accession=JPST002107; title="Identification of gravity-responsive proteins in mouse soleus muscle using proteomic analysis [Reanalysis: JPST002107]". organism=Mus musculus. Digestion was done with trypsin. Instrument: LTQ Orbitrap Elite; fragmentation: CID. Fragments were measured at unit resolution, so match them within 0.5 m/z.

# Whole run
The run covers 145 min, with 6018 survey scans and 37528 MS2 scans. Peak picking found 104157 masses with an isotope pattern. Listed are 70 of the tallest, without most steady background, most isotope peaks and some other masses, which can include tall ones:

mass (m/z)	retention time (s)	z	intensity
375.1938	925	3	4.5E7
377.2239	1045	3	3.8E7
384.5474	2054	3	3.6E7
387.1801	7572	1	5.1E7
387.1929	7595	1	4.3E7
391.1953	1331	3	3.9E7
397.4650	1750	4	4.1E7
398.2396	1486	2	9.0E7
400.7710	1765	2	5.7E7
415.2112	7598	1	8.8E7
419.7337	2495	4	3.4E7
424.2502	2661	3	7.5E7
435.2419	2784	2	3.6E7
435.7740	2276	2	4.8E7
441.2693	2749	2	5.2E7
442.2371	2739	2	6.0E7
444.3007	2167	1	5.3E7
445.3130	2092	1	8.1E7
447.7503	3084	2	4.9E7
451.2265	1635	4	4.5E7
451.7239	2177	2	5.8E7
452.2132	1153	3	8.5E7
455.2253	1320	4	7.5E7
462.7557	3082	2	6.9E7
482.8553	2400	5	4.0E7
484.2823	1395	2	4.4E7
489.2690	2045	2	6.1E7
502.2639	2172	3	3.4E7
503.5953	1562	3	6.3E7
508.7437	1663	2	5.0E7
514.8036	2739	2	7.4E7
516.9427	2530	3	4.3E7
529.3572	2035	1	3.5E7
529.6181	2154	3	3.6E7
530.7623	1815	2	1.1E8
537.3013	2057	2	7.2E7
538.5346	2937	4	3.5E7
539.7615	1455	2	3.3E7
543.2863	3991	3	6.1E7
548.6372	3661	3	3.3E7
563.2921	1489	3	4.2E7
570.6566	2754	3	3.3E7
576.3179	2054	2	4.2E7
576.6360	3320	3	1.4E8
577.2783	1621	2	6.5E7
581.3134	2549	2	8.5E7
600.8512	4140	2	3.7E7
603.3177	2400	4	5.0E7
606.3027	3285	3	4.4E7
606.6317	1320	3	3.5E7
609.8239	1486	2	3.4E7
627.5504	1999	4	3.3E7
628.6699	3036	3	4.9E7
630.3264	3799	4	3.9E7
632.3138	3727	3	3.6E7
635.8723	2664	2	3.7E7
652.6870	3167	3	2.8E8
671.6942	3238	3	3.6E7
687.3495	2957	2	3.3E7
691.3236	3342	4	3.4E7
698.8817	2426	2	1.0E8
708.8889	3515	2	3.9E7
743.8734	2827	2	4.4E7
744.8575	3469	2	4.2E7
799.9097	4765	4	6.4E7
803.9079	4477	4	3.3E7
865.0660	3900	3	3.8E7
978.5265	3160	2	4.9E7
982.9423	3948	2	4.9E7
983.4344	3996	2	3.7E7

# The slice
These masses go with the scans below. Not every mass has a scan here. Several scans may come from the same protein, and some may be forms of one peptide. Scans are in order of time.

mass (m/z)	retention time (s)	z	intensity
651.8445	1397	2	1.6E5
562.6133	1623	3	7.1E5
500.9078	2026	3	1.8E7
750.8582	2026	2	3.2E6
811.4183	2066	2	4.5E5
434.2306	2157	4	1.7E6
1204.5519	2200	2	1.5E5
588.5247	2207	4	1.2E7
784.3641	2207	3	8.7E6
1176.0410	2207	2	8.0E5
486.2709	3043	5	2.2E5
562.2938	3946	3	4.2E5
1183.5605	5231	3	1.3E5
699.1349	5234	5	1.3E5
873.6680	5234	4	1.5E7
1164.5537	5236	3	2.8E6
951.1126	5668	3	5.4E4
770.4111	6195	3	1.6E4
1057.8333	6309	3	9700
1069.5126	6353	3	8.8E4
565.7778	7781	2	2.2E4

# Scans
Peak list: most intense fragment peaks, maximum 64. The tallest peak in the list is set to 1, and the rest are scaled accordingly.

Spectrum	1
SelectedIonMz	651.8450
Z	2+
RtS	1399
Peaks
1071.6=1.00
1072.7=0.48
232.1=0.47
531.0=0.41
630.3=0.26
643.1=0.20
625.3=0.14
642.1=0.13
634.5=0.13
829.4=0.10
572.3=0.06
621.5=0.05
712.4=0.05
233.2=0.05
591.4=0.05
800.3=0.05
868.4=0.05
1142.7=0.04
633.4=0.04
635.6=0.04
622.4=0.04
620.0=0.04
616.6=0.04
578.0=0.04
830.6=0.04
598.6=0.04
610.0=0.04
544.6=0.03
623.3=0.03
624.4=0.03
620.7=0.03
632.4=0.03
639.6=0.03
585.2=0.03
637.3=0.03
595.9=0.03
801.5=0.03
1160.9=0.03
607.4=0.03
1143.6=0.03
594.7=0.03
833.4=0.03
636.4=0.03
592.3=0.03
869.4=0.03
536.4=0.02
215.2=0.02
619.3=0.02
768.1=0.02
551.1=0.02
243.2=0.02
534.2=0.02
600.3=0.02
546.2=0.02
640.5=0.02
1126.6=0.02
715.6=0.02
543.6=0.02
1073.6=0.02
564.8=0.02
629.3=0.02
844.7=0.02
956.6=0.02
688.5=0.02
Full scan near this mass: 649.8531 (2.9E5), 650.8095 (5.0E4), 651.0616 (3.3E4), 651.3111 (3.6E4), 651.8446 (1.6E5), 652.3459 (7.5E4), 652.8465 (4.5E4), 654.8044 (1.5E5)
Annotation: nothing assigned
Possible peptides: no reliable match

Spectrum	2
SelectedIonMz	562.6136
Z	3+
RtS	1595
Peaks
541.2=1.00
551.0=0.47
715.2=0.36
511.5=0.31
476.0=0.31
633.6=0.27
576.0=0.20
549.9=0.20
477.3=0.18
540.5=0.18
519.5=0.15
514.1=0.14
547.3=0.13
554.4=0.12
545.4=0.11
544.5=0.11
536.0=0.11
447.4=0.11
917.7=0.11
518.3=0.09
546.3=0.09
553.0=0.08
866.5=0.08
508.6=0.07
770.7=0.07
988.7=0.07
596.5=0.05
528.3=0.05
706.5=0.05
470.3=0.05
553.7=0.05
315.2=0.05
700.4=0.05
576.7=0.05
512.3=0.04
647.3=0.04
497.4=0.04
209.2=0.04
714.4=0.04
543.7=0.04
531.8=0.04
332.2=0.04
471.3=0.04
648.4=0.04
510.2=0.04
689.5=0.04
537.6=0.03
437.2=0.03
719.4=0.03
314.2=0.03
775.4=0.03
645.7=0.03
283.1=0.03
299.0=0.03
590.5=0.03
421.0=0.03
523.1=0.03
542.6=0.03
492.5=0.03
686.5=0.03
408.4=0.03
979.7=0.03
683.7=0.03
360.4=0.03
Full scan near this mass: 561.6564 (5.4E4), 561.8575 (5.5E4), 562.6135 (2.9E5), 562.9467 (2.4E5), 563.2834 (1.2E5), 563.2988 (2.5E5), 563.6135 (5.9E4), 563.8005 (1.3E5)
Annotation:
mz,ion
497.4,y3
596.5,y4
447.4,y7^2
476.0,y8^2
511.5,y9^2
576.0,y10^2
633.6,y11^2
715.2,y12^2
477.3,y12^3
536.0,b4
518.3,b4-H2O
514.1,b13^3 or y13-H2O^3
Possible peptides:
1) QEYDEAGPSIVH[+57.0215]RK: 0.60
2) QEYDEAGPSIVHRK[+57.0215]: 0.10
Protein: Actin, alpha skeletal muscle (Acta1, P68134) (or a close relative), if the peptide is right

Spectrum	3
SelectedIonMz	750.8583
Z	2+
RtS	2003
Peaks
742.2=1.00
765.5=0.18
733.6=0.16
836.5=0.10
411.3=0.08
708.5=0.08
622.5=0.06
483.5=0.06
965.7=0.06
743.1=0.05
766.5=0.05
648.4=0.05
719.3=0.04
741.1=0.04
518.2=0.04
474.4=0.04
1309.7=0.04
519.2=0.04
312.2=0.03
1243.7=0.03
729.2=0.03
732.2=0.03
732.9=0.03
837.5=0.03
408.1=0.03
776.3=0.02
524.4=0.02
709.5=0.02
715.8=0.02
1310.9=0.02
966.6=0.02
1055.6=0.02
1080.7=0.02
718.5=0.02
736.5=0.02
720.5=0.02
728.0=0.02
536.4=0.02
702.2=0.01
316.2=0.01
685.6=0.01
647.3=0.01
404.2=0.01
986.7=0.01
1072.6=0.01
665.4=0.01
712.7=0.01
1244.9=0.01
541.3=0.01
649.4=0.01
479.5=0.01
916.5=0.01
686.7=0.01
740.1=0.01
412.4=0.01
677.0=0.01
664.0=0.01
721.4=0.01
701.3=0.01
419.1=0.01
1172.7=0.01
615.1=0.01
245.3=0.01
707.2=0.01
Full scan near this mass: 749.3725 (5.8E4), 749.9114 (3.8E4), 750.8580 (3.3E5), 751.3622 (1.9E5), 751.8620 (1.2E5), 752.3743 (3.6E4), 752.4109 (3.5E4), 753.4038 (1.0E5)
Annotation:
mz,ion
312.2,y2
411.3,y3
524.4,y4
708.5,y6
765.5,y7
836.5,y8
965.7,y9
483.5,y9^2
1080.7,y10
1243.7,y11
622.5,y11^2
474.4,y9-H2O^2
518.2,b4-H2O
648.4,b5-NH3
719.3,b6-NH3
776.3,b7-NH3
1309.7,b12-NH3
742.2,p-H2O^2
412.4,y3 isotope
649.4,b5-NH3 isotope
709.5,y6 isotope
720.5,b6-NH3 isotope
766.5,y7 isotope
837.5,y8 isotope
966.6,y9 isotope
1244.9,y11 isotope
Possible peptides:
1) QEYDEAGPSIVHR: 0.99
Protein: Actin, alpha skeletal muscle (Acta1, P68134) (or a close relative)

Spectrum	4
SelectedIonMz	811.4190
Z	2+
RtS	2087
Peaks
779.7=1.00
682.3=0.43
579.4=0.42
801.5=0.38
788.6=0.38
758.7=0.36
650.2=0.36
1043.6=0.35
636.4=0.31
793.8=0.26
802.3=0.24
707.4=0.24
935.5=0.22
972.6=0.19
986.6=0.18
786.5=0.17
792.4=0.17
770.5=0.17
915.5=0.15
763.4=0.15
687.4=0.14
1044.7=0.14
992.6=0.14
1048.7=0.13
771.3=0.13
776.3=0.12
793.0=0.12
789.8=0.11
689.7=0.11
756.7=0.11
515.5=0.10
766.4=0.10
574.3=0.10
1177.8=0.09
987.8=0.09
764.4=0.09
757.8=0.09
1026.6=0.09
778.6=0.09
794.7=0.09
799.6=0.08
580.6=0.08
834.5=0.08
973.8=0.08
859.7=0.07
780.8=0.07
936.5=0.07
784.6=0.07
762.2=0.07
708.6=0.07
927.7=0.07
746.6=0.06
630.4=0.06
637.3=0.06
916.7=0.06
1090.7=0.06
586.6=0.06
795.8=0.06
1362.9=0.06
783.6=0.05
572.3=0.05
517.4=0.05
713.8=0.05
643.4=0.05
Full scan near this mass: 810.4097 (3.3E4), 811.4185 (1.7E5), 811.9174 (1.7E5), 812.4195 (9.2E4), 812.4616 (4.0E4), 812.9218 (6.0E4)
Annotation: nothing assigned
Possible peptides: unassigned

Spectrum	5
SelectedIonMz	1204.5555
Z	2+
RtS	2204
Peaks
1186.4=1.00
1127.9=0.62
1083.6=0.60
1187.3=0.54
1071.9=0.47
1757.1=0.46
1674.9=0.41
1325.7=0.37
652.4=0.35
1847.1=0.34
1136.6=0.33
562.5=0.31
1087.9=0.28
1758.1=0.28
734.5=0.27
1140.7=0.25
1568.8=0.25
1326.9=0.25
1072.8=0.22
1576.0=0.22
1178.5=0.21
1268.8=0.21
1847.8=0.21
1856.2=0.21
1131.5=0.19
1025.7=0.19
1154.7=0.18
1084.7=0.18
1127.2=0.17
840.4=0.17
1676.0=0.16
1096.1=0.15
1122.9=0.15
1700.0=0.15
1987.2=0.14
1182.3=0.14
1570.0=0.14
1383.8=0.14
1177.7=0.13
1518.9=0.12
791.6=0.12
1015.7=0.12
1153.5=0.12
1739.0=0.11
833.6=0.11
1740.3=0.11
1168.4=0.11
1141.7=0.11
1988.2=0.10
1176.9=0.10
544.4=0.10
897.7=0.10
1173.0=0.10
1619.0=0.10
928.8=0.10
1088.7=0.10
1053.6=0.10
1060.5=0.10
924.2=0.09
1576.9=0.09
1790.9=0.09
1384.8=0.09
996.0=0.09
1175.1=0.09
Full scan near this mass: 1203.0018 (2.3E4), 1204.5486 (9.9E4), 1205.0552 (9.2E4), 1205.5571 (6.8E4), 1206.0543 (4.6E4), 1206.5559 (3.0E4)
Annotation:
mz,ion
562.5,y5
734.5,y7
833.6,y8
1083.6,y10
1383.8,y12
1568.8,y14
1700.0,y15
1757.1,y16
1856.2,y17
928.8,y17^2
1987.2,y18
1071.9,y20^2
652.4,b6
840.4,b8
897.7,b9
1025.7,b10
1153.5,b11
1325.7,b12
1576.0,b14
1674.9,b15
1847.1,b17
924.2,b17^2
544.4,y5-H2O
1084.7,y10 isotope
1326.9,b12 isotope
1384.8,y12 isotope
1570.0,y14 isotope
1576.9,b14 isotope
1676.0,b15 isotope
1758.1,y16 isotope
1988.2,y18 isotope
Possible peptides:
1) HQGVMVGMGQKD[+57.0215]SYVGDEAQSK: 0.50
2) HQGVMVGMGQK[+57.0215]DSYVGDEAQSK: 0.20
3) HQGVMVGMGQKDSYVGD[+57.0215]EAQSK: 0.05
Protein: Actin, alpha skeletal muscle (Acta1, P68134) (or a close relative), if the peptide is right

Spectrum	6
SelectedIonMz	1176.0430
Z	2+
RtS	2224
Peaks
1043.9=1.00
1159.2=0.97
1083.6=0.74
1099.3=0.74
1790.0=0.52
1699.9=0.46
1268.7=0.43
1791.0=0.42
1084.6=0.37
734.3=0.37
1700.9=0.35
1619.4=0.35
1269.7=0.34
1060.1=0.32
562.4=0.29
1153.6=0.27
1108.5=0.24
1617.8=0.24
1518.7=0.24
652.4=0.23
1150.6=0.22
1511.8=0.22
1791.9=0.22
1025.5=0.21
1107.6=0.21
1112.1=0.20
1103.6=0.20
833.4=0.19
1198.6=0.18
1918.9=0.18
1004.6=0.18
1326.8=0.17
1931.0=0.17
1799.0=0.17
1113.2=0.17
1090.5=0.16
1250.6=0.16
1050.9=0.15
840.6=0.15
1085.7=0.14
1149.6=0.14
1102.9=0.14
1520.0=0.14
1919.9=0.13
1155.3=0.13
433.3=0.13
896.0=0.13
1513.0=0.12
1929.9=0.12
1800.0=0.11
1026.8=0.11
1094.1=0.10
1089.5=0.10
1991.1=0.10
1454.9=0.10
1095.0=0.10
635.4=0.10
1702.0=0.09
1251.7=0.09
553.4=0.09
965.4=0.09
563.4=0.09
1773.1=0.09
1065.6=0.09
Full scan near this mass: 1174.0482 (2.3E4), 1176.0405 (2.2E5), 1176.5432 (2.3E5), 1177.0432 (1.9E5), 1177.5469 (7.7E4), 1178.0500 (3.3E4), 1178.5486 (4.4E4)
Annotation:
mz,ion
433.3,y4
562.4,y5
734.3,y7
833.4,y8
1083.6,y10
1198.6,y11
1326.8,y12
1511.8,y14
1699.9,y16
1799.0,y17
1929.9,y18
1043.9,y20^2
1107.6,y21^2
553.4,b5
652.4,b6
840.6,b8
1025.5,b10
1153.6,b11
1268.7,b12
1518.7,b14
1617.8,b15
1790.0,b17
1918.9,b18
635.4,b6-NH3
1250.6,b12-H2O
563.4,y5 isotope
1084.6,y10 isotope
1251.7,b12-H2O isotope
1269.7,b12 isotope
1700.9,y16 isotope
1791.0,b17 isotope
1800.0,y17 isotope
1919.9,b18 isotope
Possible peptides:
1) HQGVMVGMGQKDSYVGDEAQSK: 0.99
Protein: Actin, alpha skeletal muscle (Acta1, P68134) (or a close relative)

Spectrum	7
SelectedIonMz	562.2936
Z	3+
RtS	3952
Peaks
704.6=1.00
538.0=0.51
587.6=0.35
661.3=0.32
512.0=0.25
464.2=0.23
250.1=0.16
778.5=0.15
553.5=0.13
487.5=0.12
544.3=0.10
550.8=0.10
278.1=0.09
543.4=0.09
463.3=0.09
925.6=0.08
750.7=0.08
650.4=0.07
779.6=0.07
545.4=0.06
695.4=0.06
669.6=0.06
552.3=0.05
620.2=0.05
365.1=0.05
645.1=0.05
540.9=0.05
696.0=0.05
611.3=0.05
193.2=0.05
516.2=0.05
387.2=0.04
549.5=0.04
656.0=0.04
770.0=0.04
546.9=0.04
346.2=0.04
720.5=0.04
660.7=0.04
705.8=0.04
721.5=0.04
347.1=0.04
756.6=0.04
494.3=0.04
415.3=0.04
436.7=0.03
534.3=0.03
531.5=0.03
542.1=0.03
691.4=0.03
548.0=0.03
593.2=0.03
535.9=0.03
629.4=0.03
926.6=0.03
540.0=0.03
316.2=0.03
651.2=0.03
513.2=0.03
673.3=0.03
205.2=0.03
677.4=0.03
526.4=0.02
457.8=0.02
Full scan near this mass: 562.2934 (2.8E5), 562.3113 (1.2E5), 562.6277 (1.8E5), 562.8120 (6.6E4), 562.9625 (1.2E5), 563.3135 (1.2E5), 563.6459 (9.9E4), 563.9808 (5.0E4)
Annotation:
mz,ion
387.2,y3
516.2,y4
436.7,y7^2
487.5,y8^2
538.0,y9^2
587.6,y10^2
661.3,y11^2
704.6,y12^2
278.1,b2
365.1,b3
512.0,b4
611.3,b5
593.2,b5-H2O
250.1,a2
513.2,b4 isotope
Possible peptides:
1) [+57.0215]-GYSFVTTAEREIVR: 0.75
Protein: Actin, alpha skeletal muscle (Acta1, P68134) (or a close relative), if the peptide is right

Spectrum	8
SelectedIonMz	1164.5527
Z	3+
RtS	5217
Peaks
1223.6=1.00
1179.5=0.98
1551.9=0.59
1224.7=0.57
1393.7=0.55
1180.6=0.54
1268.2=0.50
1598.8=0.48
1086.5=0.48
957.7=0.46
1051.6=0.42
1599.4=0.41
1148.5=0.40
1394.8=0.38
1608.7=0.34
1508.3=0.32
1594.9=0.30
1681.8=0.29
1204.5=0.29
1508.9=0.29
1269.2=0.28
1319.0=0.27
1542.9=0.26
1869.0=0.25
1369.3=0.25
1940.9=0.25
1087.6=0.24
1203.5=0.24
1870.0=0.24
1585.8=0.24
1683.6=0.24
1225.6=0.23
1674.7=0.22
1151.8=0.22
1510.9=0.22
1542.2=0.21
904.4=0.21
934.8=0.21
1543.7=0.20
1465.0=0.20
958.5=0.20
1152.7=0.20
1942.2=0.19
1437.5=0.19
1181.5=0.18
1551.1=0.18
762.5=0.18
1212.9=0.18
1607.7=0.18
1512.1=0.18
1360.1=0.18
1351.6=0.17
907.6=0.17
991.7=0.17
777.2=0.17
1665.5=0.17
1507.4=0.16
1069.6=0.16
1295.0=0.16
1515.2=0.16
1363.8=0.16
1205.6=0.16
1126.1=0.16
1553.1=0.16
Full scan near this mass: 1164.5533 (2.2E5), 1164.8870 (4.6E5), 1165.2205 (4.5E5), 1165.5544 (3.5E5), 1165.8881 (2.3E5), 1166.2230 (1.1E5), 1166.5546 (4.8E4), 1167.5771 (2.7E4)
Annotation:
mz,ion
957.7,y8
1086.5,y9
1223.6,y10
1393.7,y12
1465.0,y13
1551.9,y14
1869.0,y17
991.7,y18^2
1295.0,y23^2
1351.6,y24^2
1515.2,y27^2
1594.9,y28^2
904.4,b7
1051.6,b8
1179.5,b9
1363.8,b11
1510.9,b12
1940.9,b16
1203.5,b21^2
1268.2,b22^2
1319.0,b23^2
1369.3,b24^2
1607.7,b28^2
1126.1,b20-H2O^2
1542.2,b27-H2O^2
1598.8,b28-H2O^2
1069.6,b19-H2O^2 or y9-NH3
958.5,y8 isotope
1087.6,y9 isotope
1180.6,b9 isotope
1224.7,y10 isotope
1394.8,y12 isotope
1512.1,b12 isotope
1870.0,y17 isotope
Possible peptides:
1) FRC[+57.0215]PETLFQPSFIGMESAGIHETTYNSIMK: 0.99
Protein: Actin, alpha skeletal muscle (Acta1, P68134) (or a close relative)

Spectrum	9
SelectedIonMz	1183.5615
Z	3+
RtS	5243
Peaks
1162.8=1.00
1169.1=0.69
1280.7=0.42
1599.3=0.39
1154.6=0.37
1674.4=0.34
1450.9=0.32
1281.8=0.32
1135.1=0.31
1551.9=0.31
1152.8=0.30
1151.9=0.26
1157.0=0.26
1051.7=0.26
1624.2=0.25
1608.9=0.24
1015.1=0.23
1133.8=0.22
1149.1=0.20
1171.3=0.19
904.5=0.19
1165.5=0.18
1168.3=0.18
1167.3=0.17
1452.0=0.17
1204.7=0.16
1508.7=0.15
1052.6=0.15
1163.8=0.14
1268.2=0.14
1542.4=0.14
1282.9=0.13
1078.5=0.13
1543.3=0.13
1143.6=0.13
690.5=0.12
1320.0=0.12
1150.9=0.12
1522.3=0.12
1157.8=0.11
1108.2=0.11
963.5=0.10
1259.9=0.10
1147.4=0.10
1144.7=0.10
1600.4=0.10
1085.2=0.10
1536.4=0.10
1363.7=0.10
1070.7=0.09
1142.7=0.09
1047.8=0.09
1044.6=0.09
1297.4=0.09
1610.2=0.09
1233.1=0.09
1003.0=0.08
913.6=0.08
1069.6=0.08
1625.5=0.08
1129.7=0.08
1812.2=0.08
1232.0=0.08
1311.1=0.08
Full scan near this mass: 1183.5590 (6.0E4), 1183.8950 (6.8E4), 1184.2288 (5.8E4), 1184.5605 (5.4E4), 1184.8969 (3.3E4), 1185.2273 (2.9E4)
Annotation:
mz,ion
913.6,y7
1143.6,y9
1280.7,y10
1608.9,y14
963.5,y17^2
690.5,b5
904.5,b7
1051.7,b8
1363.7,b11
1268.2,b22^2
1069.6,b19-H2O^2
1542.4,b27-H2O^2
1135.1,b20^2 or b29^3
1450.9,y12 or b25^2
1052.6,b8 isotope
1144.7,y9 isotope
1281.8,y10 isotope
Possible peptides:
1) FRC[+57.0215]PETLFQPSFIGMESAGIHETTYNSIM[+57.0215]K: 0.20
2) FRC[+57.0215]PETLFQPSFIGMESAGIH[+57.0215]ETTYNSIMK: 0.10
Protein: Actin, alpha skeletal muscle (Acta1, P68134) (or a close relative), if the peptide is right

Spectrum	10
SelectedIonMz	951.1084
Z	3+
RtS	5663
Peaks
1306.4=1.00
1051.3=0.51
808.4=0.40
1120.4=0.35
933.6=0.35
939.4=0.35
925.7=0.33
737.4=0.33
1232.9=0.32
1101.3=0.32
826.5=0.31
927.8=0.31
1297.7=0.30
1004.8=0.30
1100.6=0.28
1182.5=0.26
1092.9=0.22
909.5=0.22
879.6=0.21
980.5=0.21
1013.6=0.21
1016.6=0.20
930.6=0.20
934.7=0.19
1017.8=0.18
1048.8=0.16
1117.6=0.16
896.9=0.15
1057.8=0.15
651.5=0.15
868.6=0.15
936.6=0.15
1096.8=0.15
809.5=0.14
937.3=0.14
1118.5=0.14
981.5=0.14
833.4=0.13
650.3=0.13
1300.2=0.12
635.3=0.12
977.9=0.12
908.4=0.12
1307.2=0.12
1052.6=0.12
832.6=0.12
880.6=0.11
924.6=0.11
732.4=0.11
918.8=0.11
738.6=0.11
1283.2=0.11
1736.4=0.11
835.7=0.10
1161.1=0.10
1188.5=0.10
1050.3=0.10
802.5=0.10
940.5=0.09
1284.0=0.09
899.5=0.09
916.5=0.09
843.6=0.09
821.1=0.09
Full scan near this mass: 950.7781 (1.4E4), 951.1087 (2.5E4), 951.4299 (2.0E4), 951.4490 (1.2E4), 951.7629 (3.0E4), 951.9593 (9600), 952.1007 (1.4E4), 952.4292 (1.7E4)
Annotation:
mz,ion
650.3,y6
737.4,y7
808.4,y8
879.6,y9
980.5,y10
1051.3,y11
1182.5,y12
1297.7,b10
835.7,b13^2
936.6,b15^2
1101.3,b19^2
1188.5,b21^2
833.4,b6-H2O
826.5,b13-H2O^2
1013.6,b17-H2O^2
738.6,y7 isotope
809.5,y8 isotope
880.6,y9 isotope
981.5,y10 isotope
Possible peptides:
1) EK[+58.0055]LC[+57.0215]YVALDFENEMATAASSSSLEK: 0.30
Protein: Actin, alpha skeletal muscle (Acta1, P68134) (or a close relative), if the peptide is right

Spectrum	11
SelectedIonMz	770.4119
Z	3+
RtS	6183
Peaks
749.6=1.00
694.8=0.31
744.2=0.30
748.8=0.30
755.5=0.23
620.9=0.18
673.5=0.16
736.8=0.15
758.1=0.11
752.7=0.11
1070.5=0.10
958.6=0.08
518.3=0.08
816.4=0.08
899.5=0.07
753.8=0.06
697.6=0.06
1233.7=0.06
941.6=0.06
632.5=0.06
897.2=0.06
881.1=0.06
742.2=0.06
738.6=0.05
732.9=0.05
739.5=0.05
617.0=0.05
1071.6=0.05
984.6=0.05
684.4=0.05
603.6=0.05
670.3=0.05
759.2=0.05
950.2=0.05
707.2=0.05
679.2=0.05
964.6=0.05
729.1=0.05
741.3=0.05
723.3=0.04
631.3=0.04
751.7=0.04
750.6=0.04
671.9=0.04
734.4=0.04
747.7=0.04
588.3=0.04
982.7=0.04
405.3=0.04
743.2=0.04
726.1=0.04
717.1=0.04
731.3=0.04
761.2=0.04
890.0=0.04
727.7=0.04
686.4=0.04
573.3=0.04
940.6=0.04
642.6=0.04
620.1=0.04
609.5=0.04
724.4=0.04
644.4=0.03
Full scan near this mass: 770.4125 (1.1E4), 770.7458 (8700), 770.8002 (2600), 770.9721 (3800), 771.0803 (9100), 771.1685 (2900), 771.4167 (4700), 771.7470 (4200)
Annotation:
mz,ion
518.3,y4
631.3,y5
816.4,y6
984.6,y16^2
694.8,y17^3
741.3,b7
1070.5,b10
1233.7,b11
1071.6,b10 isotope
Possible peptides:
1) LDLAGRDLTDYLM[+15.9949]K[+57.0215]ILTER: 0.40
Protein: Actin, alpha skeletal muscle (Acta1, P68134) (or a close relative), if the peptide is right

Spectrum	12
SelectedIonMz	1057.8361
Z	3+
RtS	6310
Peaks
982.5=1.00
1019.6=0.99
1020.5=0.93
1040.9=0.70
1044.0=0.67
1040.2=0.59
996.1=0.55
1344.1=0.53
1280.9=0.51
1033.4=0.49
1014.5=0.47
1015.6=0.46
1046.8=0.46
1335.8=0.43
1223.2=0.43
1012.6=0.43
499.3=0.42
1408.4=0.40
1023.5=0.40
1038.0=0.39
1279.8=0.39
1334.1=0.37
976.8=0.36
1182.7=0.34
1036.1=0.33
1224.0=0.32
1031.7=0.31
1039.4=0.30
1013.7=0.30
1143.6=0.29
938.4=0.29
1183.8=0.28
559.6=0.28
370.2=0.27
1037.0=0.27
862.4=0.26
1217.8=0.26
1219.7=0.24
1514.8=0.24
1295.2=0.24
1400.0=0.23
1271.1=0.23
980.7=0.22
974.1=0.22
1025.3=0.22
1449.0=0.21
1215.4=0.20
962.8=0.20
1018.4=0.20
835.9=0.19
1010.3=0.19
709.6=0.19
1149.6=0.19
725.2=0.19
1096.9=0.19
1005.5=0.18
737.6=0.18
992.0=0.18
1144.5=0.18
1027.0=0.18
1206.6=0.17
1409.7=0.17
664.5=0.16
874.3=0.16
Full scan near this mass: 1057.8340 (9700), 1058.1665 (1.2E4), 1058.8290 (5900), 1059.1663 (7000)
Annotation:
mz,ion
737.6,y7
980.7,y10
976.8,y18^2
1223.2,y22^2
1279.8,y23^2
1344.1,y24^2
1408.4,y25^2
1096.9,b18^2
962.8,y10-H2O
709.6,b6-H2O
1182.7,y12 or b20^2
1334.1,b11 or y13
1449.0,b12 or b26^2
Possible peptides:
1) DIKEKLC[+57.0215]YVALDFENEMATAASSSSLEK plus a sodium ion in place of a proton (+21.982 Da), site not determined: 0.40
Protein: Actin, alpha skeletal muscle (Acta1, P68134) (or a close relative), if the peptide is right

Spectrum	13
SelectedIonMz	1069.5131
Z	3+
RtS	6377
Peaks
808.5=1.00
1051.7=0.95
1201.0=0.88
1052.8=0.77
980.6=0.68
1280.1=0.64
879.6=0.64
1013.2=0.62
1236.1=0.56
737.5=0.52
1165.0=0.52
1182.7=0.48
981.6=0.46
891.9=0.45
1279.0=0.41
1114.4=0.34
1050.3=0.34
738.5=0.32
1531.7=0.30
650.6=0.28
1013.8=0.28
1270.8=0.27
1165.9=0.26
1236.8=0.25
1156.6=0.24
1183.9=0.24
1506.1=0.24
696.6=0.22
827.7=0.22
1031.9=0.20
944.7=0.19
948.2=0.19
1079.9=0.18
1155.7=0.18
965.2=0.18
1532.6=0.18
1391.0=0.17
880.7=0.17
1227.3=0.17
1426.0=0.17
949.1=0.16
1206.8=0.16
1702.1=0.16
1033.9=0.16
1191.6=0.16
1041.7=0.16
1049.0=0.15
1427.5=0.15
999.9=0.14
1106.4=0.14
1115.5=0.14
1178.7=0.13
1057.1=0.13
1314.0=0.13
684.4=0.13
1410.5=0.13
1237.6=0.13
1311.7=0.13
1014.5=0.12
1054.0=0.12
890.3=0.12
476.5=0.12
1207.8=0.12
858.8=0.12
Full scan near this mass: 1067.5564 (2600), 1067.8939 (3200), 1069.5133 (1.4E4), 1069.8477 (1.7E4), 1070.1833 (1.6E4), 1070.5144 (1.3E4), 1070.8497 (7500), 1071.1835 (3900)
Annotation:
mz,ion
476.5,y4
650.6,y6
737.5,y7
808.5,y8
879.6,y9
980.6,y10
1051.7,y11
1182.7,y12
1311.7,y13
944.7,b7
1206.8,b9
1391.0,b11
891.9,b14^2
1013.2,b16^2
1114.4,b18^2
1165.0,b19^2
1236.1,b21^2
1279.0,b22^2
1041.7,y20-H2O^2
1155.7,b19-H2O^2
1314.0,b23-H2O^2
738.5,y7 isotope
880.7,y9 isotope
981.6,y10 isotope
1052.8,y11 isotope
1183.9,y12 isotope
1207.8,b9 isotope
Possible peptides:
1) DIK[+57.0215]EKLC[+57.0215]YVALDFENEMATAASSSSLEK: 0.20
2) DIKEK[+57.0215]LC[+57.0215]YVALDFENEMATAASSSSLEK: 0.20
3) [+57.0215]-DIKEKLC[+57.0215]YVALDFENEMATAASSSSLEK: 0.10
4) DIKE[+57.0215]KLC[+57.0215]YVALDFENEMATAASSSSLEK: 0.05
Protein: Actin, alpha skeletal muscle (Acta1, P68134) (or a close relative), if the peptide is right

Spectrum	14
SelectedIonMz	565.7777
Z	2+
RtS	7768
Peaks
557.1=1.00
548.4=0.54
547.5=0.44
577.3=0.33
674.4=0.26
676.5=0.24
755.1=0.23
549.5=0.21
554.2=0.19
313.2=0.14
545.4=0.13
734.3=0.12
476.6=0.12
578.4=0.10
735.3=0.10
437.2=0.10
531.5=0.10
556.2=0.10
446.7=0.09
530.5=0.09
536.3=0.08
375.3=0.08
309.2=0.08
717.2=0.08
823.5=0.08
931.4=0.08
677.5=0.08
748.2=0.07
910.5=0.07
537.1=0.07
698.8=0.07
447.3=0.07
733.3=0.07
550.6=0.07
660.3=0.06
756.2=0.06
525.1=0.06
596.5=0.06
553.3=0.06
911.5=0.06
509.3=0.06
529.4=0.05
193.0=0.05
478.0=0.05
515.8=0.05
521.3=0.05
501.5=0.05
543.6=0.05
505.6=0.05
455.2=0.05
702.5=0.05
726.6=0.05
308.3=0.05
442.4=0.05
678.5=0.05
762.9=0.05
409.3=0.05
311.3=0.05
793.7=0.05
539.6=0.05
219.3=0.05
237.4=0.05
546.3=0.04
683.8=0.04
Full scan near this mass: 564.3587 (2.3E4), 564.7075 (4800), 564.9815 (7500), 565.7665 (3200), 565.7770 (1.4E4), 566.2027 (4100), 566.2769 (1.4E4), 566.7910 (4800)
Annotation:
mz,ion
375.3,y3
577.3,y5
676.5,y6
823.5,y7
910.5,y8
308.3,b3
455.2,b4
554.2,b5
437.2,b4-H2O
536.3,b5-H2O
557.1,p-H2O^2
578.4,y5 isotope
677.5,y6 isotope
911.5,y8 isotope
Possible peptides:
1) GYSFVTTAER: 0.99
Protein: Actin, alpha skeletal muscle (Acta1, P68134) (or a close relative)

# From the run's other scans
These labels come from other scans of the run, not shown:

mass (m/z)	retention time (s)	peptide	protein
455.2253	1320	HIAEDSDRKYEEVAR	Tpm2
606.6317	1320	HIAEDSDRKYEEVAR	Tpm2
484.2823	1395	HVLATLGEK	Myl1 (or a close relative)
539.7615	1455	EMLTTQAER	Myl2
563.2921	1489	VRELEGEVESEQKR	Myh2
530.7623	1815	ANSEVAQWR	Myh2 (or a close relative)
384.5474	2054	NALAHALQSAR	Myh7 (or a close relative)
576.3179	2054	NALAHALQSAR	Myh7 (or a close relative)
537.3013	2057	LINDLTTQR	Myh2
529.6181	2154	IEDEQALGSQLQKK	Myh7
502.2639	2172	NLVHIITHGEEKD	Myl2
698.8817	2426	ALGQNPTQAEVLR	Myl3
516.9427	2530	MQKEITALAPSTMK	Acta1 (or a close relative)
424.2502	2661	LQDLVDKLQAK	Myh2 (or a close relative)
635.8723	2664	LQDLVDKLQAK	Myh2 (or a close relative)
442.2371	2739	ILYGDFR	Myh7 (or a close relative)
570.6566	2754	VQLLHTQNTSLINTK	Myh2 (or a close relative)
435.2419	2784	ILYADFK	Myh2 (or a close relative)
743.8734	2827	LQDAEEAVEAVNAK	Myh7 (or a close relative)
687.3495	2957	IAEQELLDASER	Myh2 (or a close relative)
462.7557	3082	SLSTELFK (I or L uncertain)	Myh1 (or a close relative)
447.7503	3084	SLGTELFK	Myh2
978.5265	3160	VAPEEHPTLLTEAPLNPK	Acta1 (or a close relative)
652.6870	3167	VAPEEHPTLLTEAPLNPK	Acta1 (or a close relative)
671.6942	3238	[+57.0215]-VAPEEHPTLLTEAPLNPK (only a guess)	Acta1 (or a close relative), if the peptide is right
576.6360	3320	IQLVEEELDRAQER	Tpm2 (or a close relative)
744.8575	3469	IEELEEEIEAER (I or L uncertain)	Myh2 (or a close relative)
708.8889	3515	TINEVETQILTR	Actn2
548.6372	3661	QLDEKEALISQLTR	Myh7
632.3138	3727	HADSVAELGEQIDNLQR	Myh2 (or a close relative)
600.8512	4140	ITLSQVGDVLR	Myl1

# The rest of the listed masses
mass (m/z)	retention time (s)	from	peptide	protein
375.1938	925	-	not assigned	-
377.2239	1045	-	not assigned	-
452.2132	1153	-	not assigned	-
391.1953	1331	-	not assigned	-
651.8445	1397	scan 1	not assigned	-
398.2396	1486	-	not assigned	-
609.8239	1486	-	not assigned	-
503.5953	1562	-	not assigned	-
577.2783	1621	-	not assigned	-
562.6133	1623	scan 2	QEYDEAGPSIVH[+57.0215]RK (uncertain)	Acta1 (or a close relative), if the peptide is right
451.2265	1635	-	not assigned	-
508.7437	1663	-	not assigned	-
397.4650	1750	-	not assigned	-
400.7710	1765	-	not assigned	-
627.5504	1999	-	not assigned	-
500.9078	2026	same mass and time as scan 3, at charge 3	QEYDEAGPSIVHR	Acta1 (or a close relative)
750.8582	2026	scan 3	QEYDEAGPSIVHR	Acta1 (or a close relative)
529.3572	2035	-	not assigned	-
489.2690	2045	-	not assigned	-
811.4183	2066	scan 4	not assigned	-
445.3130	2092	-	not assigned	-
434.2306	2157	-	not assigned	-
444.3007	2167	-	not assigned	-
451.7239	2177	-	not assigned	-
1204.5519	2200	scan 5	HQGVMVGMGQKD[+57.0215]SYVGDEAQSK (only a guess)	Acta1 (or a close relative), if the peptide is right
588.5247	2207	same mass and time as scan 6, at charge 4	HQGVMVGMGQKDSYVGDEAQSK	Acta1 (or a close relative)
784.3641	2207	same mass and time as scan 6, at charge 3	HQGVMVGMGQKDSYVGDEAQSK	Acta1 (or a close relative)
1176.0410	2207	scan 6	HQGVMVGMGQKDSYVGDEAQSK	Acta1 (or a close relative)
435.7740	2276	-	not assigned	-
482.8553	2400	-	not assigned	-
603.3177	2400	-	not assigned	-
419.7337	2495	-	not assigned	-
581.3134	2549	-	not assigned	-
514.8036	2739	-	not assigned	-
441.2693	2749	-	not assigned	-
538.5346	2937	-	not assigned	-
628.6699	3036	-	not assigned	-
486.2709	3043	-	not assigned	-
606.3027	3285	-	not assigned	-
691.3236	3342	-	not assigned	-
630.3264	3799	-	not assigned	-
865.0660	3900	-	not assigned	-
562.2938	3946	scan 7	[+57.0215]-GYSFVTTAEREIVR (uncertain)	Acta1 (or a close relative), if the peptide is right
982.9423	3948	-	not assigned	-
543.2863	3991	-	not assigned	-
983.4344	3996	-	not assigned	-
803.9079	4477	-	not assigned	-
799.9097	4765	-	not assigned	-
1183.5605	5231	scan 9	FRC[+57.0215]PETLFQPSFIGMESAGIHETTYNSIM[+57.0215]K (only a guess)	Acta1 (or a close relative), if the peptide is right
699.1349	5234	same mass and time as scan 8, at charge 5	FRC[+57.0215]PETLFQPSFIGMESAGIHETTYNSIMK	Acta1 (or a close relative)
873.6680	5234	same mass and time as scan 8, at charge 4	FRC[+57.0215]PETLFQPSFIGMESAGIHETTYNSIMK	Acta1 (or a close relative)
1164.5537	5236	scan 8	FRC[+57.0215]PETLFQPSFIGMESAGIHETTYNSIMK	Acta1 (or a close relative)
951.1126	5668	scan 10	EK[+58.0055]LC[+57.0215]YVALDFENEMATAASSSSLEK (only a guess)	Acta1 (or a close relative), if the peptide is right
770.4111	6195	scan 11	LDLAGRDLTDYLM[+15.9949]K[+57.0215]ILTER (only a guess)	Acta1 (or a close relative), if the peptide is right
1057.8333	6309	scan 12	DIKEKLC[+57.0215]YVALDFENEMATAASSSSLEK with a sodium ion in place of a proton (+21.982 Da) (unlocalised) (only a guess)	Acta1 (or a close relative), if the peptide is right
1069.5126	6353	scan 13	DIK[+57.0215]EKLC[+57.0215]YVALDFENEMATAASSSSLEK (only a guess)	Acta1 (or a close relative), if the peptide is right
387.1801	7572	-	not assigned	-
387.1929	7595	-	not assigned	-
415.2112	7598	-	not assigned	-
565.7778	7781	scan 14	GYSFVTTAER	Acta1 (or a close relative)

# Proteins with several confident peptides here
- Scans 3, 6, 8 and 14: 4 peptides of Actin, alpha skeletal muscle (Acta1, P68134). These scans cover residues 42-63, 199-208, 257-286 and 362-374 of its 377 residues. Each could also come from a close relative. Scans 2, 5, 7, 9, 10, 11, 12 and 13 may belong here too.